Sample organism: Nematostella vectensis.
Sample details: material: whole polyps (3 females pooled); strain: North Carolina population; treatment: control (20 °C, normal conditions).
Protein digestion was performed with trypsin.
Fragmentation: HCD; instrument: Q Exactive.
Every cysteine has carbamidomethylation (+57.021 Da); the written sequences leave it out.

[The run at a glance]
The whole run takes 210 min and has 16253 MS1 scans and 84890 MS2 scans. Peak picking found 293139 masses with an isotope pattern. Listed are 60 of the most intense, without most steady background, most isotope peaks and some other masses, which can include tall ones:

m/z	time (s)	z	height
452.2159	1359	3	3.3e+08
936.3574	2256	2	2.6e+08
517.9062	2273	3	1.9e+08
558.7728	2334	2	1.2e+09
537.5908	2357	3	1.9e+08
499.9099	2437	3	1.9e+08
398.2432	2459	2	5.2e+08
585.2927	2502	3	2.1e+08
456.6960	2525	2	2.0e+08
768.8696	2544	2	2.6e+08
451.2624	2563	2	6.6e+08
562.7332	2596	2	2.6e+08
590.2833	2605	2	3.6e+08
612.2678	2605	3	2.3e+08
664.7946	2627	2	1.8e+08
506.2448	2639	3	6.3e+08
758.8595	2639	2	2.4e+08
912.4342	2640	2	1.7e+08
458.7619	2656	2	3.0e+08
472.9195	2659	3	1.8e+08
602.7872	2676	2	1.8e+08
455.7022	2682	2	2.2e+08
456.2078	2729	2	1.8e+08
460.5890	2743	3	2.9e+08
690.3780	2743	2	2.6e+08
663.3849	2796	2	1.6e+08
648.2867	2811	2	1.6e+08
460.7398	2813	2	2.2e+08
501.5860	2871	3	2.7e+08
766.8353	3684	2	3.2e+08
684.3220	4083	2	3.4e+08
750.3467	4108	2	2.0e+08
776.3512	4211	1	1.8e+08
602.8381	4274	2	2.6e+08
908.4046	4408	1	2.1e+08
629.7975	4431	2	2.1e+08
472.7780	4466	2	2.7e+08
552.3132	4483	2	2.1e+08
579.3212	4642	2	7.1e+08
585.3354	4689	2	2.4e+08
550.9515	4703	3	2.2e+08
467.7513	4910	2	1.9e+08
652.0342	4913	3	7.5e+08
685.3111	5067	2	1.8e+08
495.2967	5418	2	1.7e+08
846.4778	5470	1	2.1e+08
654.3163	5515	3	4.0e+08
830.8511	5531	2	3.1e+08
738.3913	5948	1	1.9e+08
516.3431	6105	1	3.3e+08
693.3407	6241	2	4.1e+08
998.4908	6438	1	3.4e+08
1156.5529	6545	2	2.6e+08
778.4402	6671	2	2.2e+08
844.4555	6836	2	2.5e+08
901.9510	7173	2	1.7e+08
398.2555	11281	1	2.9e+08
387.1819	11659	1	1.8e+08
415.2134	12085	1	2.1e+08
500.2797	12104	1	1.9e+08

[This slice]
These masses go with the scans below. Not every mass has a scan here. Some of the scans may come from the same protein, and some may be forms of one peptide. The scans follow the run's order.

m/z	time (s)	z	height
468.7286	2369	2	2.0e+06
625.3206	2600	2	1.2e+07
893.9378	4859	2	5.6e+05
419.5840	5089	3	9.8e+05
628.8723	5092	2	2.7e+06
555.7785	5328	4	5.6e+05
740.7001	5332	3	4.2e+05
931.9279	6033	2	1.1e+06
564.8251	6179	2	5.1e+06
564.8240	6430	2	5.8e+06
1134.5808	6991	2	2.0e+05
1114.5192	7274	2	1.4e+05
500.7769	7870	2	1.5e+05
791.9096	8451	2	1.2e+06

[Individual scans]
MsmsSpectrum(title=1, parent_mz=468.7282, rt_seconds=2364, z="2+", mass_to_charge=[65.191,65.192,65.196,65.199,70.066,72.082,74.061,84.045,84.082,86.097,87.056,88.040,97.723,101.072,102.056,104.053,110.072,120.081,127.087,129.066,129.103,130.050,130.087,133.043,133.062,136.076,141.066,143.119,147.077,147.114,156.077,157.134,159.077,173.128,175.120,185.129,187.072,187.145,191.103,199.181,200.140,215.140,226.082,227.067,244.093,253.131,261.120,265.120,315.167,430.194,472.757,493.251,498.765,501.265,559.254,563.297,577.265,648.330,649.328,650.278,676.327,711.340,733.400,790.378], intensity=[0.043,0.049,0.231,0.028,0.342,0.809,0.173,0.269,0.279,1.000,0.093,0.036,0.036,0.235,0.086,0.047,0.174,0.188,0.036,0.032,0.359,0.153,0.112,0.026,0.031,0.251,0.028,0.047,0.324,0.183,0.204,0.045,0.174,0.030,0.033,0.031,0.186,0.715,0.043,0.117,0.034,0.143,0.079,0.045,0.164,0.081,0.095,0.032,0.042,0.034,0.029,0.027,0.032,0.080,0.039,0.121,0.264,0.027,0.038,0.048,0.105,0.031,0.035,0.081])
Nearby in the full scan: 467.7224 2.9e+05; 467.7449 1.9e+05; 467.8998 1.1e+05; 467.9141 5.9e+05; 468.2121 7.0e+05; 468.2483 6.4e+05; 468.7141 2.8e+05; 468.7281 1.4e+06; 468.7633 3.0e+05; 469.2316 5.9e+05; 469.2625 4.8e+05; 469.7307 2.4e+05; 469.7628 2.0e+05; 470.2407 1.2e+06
Likeliest peptide: KGEDFVNQ (confidence 98%)
Fragment assignments:
* 72.082 = Imm-V
* 84.045 = Imm-E-H2O
* 84.082 = Imm-K-NH3
* 87.056 = Imm-N
* 88.040 = Imm-D
* 101.072 = Imm-Q
* 102.056 = Imm-E
* 120.081 = Imm-F
* 129.066 = y1-H2O
* 130.050 = y1-NH3
* 147.077 = y1
* 244.093 = y2-NH3
* 261.120 = y2
* 315.167 = b3
* 430.194 = b4
* 559.254 = b5-H2O
* 577.265 = b5
* 676.327 = b6
* 790.378 = b7

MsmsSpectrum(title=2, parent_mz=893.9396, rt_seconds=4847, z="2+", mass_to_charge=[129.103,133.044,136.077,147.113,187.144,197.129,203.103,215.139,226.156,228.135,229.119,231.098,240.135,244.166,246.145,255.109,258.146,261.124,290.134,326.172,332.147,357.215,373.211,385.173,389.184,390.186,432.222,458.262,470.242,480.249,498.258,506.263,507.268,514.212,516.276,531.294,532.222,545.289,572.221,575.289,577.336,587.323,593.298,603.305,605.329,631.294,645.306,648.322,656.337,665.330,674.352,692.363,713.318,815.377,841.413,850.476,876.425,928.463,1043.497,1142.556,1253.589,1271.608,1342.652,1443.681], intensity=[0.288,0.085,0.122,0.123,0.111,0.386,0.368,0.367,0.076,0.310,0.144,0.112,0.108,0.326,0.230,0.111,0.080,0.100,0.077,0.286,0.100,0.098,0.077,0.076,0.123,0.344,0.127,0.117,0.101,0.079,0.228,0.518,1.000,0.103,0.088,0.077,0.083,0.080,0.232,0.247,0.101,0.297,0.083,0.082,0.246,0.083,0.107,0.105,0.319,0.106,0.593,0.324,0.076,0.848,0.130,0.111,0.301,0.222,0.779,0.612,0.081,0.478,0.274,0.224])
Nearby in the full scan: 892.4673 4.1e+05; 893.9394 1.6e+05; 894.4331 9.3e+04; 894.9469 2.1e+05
Likeliest peptide: LTETAEVDLPDTEEPK (confidence 99%)
Fragment assignments:
* 129.103 = y1-H2O
* 147.113 = y1
* 187.144 = a2
* 197.129 = b2-H2O
* 215.139 = b2
* 226.156 = y2-H2O
* 244.166 = y2
* 326.172 = b3-H2O
* 332.147 = internal TET
* 373.211 = y3
* 498.258 = b5-H2O
* 516.276 = b5
* 572.221 = internal PDTEE
* 603.305 = y5
* 645.306 = b6
* 815.377 = y7
* 928.463 = y8
* 1043.497 = y9
* 1142.556 = y10
* 1253.589 = y11-H2O
* 1271.608 = y11
* 1342.652 = y12
* 1443.681 = y13

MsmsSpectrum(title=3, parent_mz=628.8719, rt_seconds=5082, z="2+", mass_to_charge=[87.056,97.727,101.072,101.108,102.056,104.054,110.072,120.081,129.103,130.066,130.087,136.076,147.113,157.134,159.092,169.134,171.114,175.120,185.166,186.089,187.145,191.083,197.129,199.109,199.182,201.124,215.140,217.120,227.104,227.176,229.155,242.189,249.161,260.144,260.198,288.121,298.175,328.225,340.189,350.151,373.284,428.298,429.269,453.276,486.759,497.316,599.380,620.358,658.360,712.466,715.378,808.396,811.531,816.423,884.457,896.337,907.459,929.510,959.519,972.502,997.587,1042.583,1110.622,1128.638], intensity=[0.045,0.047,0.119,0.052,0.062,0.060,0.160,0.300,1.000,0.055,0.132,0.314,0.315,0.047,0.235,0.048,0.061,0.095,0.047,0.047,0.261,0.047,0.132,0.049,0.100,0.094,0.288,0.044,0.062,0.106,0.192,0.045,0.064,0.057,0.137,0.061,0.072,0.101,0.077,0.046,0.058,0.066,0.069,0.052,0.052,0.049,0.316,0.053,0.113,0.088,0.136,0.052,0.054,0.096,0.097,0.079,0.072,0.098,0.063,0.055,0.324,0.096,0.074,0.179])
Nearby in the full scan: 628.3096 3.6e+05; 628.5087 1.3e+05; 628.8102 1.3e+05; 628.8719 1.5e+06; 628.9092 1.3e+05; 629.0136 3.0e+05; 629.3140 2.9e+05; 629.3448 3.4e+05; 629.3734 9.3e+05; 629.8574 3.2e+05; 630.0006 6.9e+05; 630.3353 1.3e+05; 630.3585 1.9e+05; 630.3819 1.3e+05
Likeliest peptide: KMGEVIPELLK (confidence 99%)
Fragment assignments:
* 101.108 = a1
* 102.056 = Imm-E
* 104.054 = Imm-M
* 129.103 = y1-H2O
* 130.087 = y1-NH3
* 147.113 = y1
* 242.189 = y2-H2O
* 260.144 = b2
* 260.198 = y2
* 340.189 = internal IPE
* 373.284 = y3
* 599.380 = y5
* 620.358 = precursor-NH3^2+
* 658.360 = b6
* 712.466 = y6
* 811.531 = y7
* 884.457 = b8
* 997.587 = y9
* 1110.622 = b10
* 1128.638 = y10

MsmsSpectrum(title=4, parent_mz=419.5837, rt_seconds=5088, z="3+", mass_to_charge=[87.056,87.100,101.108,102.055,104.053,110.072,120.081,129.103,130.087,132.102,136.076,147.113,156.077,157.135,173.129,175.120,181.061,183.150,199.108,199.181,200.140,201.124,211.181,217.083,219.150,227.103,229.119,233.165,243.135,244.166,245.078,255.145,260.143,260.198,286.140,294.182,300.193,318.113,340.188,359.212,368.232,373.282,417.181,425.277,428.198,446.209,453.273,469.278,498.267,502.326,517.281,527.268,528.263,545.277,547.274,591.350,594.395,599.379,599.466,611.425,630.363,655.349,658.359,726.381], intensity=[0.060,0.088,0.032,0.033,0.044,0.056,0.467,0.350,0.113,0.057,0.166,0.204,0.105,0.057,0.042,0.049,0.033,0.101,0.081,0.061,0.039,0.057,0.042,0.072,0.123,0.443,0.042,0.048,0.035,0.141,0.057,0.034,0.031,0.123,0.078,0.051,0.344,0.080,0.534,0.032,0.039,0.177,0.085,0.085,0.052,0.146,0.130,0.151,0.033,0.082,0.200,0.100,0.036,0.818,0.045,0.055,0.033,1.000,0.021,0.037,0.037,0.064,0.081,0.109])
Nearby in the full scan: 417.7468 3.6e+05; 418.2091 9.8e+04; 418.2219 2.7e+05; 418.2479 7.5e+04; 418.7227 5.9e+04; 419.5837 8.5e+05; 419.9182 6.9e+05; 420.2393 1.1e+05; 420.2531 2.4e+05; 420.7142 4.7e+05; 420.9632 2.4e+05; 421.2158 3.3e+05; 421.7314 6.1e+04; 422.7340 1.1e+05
Same neutral mass as scan 3, in a different charge state and at about the same time. The peaks in common include scan 3's b2, b6, y1, y2, y3 and y5.
Likeliest peptide: KMGEVIPELLK (confidence 99%)
Fragment assignments:
* 101.108 = a1
* 102.055 = Imm-E
* 104.053 = Imm-M
* 129.103 = y1-H2O
* 130.087 = y1-NH3
* 147.113 = y1
* 199.108 = internal PE-CO
* 201.124 = internal EV-CO
* 227.103 = internal PE
* 229.119 = internal EV
* 243.135 = internal EL
* 260.143 = b2
* 260.198 = y2
* 286.140 = internal GEV
* 300.193 = y5^2+
* 318.113 = internal MGE
* 340.188 = internal IPE
* 373.282 = y3
* 417.181 = internal MGEV
* 428.198 = b4-H2O
* 446.209 = b4
* 453.273 = internal IPEL
* 502.326 = y4
* 517.281 = a5
* 527.268 = b5-H2O
* 545.277 = b5
* 599.379 = y5
* 630.363 = a6
* 658.359 = b6

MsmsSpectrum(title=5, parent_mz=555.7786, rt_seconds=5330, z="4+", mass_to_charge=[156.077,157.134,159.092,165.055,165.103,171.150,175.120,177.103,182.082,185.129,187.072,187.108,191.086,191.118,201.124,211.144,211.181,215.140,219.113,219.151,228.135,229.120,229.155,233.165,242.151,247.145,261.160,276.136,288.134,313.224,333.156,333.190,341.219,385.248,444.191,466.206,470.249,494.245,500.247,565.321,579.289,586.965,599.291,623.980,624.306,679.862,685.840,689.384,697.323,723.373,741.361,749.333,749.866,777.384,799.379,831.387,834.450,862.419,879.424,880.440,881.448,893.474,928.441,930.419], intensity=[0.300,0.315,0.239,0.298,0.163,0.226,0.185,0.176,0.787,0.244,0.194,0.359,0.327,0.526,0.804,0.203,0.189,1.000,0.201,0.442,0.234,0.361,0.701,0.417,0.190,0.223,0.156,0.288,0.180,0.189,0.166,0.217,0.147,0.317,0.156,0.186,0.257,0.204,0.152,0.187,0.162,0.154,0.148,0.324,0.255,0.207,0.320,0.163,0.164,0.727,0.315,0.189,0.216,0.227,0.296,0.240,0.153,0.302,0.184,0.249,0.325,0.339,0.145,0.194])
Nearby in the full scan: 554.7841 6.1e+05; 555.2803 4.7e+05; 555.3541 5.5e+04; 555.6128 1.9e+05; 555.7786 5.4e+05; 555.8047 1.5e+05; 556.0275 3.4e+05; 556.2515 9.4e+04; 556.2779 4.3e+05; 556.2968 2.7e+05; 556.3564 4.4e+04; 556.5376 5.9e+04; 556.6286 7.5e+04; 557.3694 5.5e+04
Likeliest peptide: EGFQFIQNAEKDTLEHGTR (confidence 90%)
Fragment assignments:
* 175.120 = y1
* 187.072 = b2
* 333.190 = y3
* 444.191 = b4-H2O
* 470.249 = y4
* 500.247 = y13^3+
* 586.965 = y15^3+
* 599.291 = y5
* 685.840 = y12^2+
* 741.361 = y13-NH3^2+
* 749.866 = y13^2+
* 928.441 = y8

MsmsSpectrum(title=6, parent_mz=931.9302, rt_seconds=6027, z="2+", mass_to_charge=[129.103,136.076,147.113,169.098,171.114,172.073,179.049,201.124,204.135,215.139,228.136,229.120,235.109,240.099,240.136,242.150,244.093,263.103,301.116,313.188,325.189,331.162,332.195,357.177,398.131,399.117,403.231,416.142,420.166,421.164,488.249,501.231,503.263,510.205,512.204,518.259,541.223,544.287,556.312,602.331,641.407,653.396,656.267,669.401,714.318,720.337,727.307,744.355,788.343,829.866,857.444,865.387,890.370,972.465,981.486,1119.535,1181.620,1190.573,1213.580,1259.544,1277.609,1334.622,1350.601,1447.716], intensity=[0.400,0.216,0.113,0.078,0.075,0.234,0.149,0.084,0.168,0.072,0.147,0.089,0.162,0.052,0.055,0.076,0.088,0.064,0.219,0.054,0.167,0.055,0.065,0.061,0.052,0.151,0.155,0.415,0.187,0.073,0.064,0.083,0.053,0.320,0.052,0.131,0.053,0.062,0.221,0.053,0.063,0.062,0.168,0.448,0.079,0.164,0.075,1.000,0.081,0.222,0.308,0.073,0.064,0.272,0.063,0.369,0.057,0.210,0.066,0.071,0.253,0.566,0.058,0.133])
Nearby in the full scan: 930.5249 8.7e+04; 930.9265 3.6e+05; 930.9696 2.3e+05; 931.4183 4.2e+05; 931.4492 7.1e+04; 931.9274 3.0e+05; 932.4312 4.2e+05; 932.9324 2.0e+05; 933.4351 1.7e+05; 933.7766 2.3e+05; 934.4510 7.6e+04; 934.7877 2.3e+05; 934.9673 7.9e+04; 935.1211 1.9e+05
Likeliest peptide: NGEDLGSAFDLPEDAQGK (confidence 99%)
Fragment assignments:
* 129.103 = y1-H2O
* 147.113 = y1
* 171.114 = internal LG
* 172.073 = b2
* 201.124 = internal DL-CO
* 204.135 = y2
* 229.120 = internal DL
* 235.109 = internal FD-CO
* 263.103 = internal FD
* 301.116 = b3
* 332.195 = y3
* 398.131 = b4-H2O
* 399.117 = b4-NH3
* 403.231 = y4
* 416.142 = b4
* 501.231 = y5-NH3
* 512.204 = b5-NH3
* 518.259 = y5
* 744.355 = y7
* 857.444 = y8
* 972.465 = y9
* 1119.535 = y10
* 1190.573 = y11
* 1277.609 = y12
* 1334.622 = y13
* 1447.716 = y14

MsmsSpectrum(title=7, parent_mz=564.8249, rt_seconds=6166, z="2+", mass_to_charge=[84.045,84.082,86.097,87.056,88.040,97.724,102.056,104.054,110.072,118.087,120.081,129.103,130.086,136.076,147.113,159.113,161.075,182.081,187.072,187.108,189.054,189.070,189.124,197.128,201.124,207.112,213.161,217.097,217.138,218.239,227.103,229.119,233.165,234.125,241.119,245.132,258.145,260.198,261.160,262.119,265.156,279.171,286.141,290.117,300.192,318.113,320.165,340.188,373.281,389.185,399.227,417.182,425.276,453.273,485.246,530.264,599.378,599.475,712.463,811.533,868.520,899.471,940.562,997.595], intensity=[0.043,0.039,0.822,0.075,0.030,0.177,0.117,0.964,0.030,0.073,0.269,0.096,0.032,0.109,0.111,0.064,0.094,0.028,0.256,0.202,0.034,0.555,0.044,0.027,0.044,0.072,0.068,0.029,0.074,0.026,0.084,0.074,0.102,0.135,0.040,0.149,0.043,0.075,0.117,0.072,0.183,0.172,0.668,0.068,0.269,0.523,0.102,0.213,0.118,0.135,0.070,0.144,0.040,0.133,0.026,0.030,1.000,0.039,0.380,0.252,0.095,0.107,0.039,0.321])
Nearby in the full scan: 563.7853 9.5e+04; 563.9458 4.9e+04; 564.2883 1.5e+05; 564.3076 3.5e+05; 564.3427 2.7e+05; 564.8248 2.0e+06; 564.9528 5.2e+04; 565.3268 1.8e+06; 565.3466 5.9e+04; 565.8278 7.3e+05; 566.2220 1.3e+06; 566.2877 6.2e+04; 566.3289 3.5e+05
Compared with scan 3, this peptide measures about 128.09 Da lighter. Recurring here: scan 3's y1, y2, y3, y5, y6, y7 and y9. Moved by the same mass: that scan's b6 to 530.264 (b5 here).
Likeliest peptide: MGEVIPELLK (confidence 99%)
Fragment assignments:
* 84.045 = Imm-E-H2O
* 84.082 = Imm-K-NH3
* 86.097 = Imm-L/I
* 102.056 = Imm-E
* 104.054 = Imm-M
* 129.103 = y1-H2O
* 130.086 = y1-NH3
* 147.113 = y1
* 161.075 = a2
* 187.072 = internal GE
* 189.070 = b2
* 201.124 = internal EV-CO
* 213.161 = internal VI
* 227.103 = internal PE
* 229.119 = internal EV
* 260.198 = y2
* 286.141 = internal GEV
* 290.117 = a3
* 300.192 = y5^2+
* 318.113 = b3
* 340.188 = internal IPE
* 373.281 = y3
* 389.185 = a4
* 399.227 = internal GEVI
* 417.182 = b4
* 453.273 = internal IPEL
* 530.264 = b5
* 599.378 = y5
* 712.463 = y6
* 811.533 = y7
* 997.595 = y9

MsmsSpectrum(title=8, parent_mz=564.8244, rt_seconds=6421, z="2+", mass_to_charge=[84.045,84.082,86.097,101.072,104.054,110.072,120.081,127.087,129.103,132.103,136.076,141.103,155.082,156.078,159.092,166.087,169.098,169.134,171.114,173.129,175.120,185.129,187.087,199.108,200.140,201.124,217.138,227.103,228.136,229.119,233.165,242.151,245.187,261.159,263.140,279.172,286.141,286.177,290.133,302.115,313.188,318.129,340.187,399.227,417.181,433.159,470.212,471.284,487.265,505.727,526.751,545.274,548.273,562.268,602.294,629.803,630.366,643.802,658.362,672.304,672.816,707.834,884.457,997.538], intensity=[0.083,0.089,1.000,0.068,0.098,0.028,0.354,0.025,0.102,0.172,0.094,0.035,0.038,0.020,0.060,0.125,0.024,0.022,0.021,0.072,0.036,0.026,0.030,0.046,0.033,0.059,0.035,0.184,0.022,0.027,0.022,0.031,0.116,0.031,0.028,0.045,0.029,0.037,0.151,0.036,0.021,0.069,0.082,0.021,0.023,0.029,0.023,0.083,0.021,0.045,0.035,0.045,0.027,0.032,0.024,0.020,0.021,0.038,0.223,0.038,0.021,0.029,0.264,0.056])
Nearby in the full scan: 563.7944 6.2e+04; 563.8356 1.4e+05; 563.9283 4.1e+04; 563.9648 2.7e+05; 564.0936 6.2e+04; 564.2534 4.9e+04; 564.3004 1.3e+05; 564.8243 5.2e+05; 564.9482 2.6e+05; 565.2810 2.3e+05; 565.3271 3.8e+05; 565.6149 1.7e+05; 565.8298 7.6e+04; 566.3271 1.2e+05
Likeliest peptide: KMGEVIPELL (confidence 45%); other (confidence 55%)
Fragment assignments:
* 84.045 = Imm-E-H2O
* 84.082 = Imm-K-NH3
* 86.097 = Imm-L/I
* 104.054 = Imm-M
* 132.103 = y1
* 199.108 = internal PE-CO
* 201.124 = internal EV-CO
* 227.103 = internal PE
* 229.119 = internal EV
* 245.187 = y2
* 286.141 = internal GEV
* 340.187 = internal IPE
* 399.227 = internal GEVI
* 417.181 = internal MGEV
* 471.284 = y4
* 545.274 = b5
* 630.366 = a6
* 658.362 = b6
* 884.457 = b8
* 997.538 = b9

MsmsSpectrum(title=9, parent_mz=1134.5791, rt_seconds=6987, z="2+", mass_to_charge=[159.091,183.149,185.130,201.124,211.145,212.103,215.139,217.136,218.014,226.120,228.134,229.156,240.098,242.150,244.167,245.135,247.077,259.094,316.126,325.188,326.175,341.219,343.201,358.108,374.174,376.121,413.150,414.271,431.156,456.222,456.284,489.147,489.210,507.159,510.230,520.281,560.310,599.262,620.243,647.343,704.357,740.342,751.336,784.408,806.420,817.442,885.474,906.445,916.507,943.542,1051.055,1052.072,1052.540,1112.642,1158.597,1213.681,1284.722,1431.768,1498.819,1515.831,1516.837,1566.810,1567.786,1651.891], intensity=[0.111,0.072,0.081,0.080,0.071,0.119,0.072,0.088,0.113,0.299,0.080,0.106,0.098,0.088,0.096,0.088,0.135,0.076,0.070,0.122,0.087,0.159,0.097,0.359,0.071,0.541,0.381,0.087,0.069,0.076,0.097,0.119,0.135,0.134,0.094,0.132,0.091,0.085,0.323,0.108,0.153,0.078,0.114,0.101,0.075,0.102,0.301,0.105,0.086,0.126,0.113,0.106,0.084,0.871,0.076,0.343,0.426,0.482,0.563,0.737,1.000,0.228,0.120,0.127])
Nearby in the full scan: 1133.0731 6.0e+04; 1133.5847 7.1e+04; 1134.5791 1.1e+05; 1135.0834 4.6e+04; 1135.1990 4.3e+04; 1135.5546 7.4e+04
Likeliest peptide: SDLTEAGYFATPVVLGTNGVEK (confidence 90%)
Fragment assignments:
* 599.262 = b6-H2O
* 647.343 = y6
* 704.357 = y7
* 817.442 = y8
* 916.507 = y9
* 1112.642 = y11
* 1213.681 = y12
* 1284.722 = y13
* 1431.768 = y14
* 1651.891 = y16

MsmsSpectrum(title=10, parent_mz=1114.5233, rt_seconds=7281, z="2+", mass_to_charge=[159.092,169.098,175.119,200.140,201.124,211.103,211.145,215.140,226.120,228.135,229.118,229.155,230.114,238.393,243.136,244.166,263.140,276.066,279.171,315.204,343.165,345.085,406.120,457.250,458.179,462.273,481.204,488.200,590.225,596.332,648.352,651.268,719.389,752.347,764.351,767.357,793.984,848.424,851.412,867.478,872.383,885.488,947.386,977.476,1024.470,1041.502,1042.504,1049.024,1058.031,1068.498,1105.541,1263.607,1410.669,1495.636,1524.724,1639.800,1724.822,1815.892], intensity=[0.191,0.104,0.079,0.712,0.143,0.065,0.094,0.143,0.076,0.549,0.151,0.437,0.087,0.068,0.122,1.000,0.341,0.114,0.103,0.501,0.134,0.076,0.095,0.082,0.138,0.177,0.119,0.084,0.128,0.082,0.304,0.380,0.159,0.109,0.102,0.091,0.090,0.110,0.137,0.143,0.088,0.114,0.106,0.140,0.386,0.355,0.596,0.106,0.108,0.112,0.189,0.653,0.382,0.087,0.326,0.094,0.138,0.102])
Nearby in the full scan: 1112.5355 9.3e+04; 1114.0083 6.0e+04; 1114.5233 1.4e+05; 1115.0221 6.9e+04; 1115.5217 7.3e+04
Likeliest peptide: NIDCSLNFGTQEEAWFAPK picked at isotope +1 (confidence 99%)
Fragment assignments:
* 159.092 = Imm-W
* 169.098 = internal AP
* 200.140 = a2
* 201.124 = internal SL
* 228.135 = b2
* 229.118 = internal ID
* 230.114 = internal TQ
* 244.166 = y2
* 276.066 = internal DC
* 315.204 = y3
* 343.165 = b3
* 462.273 = y4
* 488.200 = internal TQEE
* 590.225 = b5
* 648.352 = y5
* 719.389 = y6
* 848.424 = y7
* 947.386 = b8-NH3
* 977.476 = y8
* 1105.541 = y9
* 1263.607 = y11
* 1410.669 = y12
* 1524.724 = y13
* 1724.822 = y15

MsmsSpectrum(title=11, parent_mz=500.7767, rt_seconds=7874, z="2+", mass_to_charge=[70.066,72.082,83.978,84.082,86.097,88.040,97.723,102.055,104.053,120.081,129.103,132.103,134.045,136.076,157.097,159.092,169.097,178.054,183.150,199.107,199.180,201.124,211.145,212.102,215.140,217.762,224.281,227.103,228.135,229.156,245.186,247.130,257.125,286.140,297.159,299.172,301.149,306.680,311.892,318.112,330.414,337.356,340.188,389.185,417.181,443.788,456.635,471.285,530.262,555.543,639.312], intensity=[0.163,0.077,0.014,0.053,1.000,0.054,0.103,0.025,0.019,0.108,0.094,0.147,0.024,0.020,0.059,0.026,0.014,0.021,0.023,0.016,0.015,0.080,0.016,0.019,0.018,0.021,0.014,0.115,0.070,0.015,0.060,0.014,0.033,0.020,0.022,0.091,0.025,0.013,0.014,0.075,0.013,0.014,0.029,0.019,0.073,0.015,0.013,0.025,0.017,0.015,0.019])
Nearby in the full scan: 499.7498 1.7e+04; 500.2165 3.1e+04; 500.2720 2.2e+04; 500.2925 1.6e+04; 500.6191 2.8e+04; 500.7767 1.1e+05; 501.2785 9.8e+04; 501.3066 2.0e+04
Relative to scan 7, the neutral mass is about 128.10 Da lighter. The peaks in common include that scan's b3, b4 and b5. Moved by the same mass: scan 7's y2 to 132.103 (y1 here), y3 to 245.186 (y2 here), y5 to 471.285 (y4 here).
Likeliest peptide: MGEVIPELL (confidence 95%)
Fragment assignments:
* 70.066 = Imm-P
* 72.082 = Imm-V
* 86.097 = Imm-L/I
* 102.055 = Imm-E
* 104.053 = Imm-M
* 132.103 = y1
* 183.150 = internal IP-CO
* 199.107 = internal PE-CO
* 211.145 = internal IP
* 227.103 = internal PE
* 245.186 = y2
* 286.140 = internal GEV
* 318.112 = b3
* 340.188 = internal IPE
* 389.185 = a4
* 417.181 = b4
* 471.285 = y4
* 530.262 = b5

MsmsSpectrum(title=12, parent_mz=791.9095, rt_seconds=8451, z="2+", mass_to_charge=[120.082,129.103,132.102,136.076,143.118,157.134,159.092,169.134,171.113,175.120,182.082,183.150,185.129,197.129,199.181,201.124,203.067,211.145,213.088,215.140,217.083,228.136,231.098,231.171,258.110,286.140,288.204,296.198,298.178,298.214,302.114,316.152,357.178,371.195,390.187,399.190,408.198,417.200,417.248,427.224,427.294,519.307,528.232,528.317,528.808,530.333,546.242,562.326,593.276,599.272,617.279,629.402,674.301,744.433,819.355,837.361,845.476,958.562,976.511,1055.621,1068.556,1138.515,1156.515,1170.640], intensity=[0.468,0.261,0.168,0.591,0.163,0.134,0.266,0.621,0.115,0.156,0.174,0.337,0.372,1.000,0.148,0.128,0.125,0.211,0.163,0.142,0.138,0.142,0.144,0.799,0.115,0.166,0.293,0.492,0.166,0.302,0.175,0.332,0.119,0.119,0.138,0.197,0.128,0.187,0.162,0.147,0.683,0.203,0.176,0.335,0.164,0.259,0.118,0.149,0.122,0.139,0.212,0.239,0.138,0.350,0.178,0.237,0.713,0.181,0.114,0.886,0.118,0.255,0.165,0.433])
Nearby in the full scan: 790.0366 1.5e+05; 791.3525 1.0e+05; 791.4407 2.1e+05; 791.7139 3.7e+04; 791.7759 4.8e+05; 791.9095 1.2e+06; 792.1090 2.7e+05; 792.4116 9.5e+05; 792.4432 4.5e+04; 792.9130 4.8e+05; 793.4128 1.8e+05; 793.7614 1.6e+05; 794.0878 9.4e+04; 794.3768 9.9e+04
Compared with scan 9, the neutral mass is about 685.34 Da lighter. Moved by the same mass: scan 9's y8 to 132.102 (y1 here), y9 to 231.171 (y2 here), y11 to 427.294 (y4 here).
Likeliest peptide: SDLTEAGYFATPVVL (confidence 99%)
Fragment assignments:
* 120.082 = Imm-F
* 132.102 = y1
* 136.076 = Imm-Y
* 203.067 = b2
* 231.171 = y2
* 258.110 = internal EAG
* 296.198 = internal PVV
* 298.178 = internal TPV
* 316.152 = b3
* 399.190 = b4-H2O
* 417.200 = b4
* 427.294 = y4
* 528.232 = b5-H2O
* 546.242 = b5
* 599.272 = b6-H2O
* 617.279 = b6
* 674.301 = b7
* 819.355 = b8-H2O
* 837.361 = b8
* 1138.515 = b11-H2O
* 1156.515 = b11

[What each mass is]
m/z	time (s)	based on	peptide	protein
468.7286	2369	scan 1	KGEDFVNQ	Malate dehydrogenase (A7T1J0)
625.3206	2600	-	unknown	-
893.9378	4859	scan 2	LTETAEVDLPDTEEPK	B30.2/SPRY domain-containing protein (A7ST89)
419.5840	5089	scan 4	KMGEVIPELLK	Malate dehydrogenase (A7T1J0)
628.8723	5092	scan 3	KMGEVIPELLK	Malate dehydrogenase (A7T1J0)
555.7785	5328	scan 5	EGFQFIQNAEKDTLEHGTR	B30.2/SPRY domain-containing protein (A7ST89)
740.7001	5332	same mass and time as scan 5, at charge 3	EGFQFIQNAEKDTLEHGTR	B30.2/SPRY domain-containing protein (A7ST89)
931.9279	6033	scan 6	NGEDLGSAFDLPEDAQGK	B30.2/SPRY domain-containing protein (A7ST89)
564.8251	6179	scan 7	MGEVIPELLK	Malate dehydrogenase (A7T1J0)
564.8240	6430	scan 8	KMGEVIPELL (only a guess)	Malate dehydrogenase (A7T1J0), if the peptide is right
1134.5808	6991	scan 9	SDLTEAGYFATPVVLGTNGVEK	Malate dehydrogenase (A7T1J0)
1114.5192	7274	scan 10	NIDCSLNFGTQEEAWFAPK picked at isotope +1	B30.2/SPRY domain-containing protein (A7ST89)
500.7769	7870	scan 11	MGEVIPELL	Malate dehydrogenase (A7T1J0)
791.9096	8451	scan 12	SDLTEAGYFATPVVL	Malate dehydrogenase (A7T1J0)

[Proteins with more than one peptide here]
- Scans 1, 3, 4, 7, 9, 11 and 12: 6 peptides of Malate dehydrogenase (NEMVEDRAFT_v1g248519, A7T1J0). These scans cover residues 285-306, 320-330 and 334-341 of its 341 residues. Scan 8 may belong here too.
- Scans 2, 5, 6 and 10: 4 peptides of B30.2/SPRY domain-containing protein (NEMVEDRAFT_v1g130825, A7ST89). These scans cover residues 63-78, 146-163 and 173-210 of its 368 residues.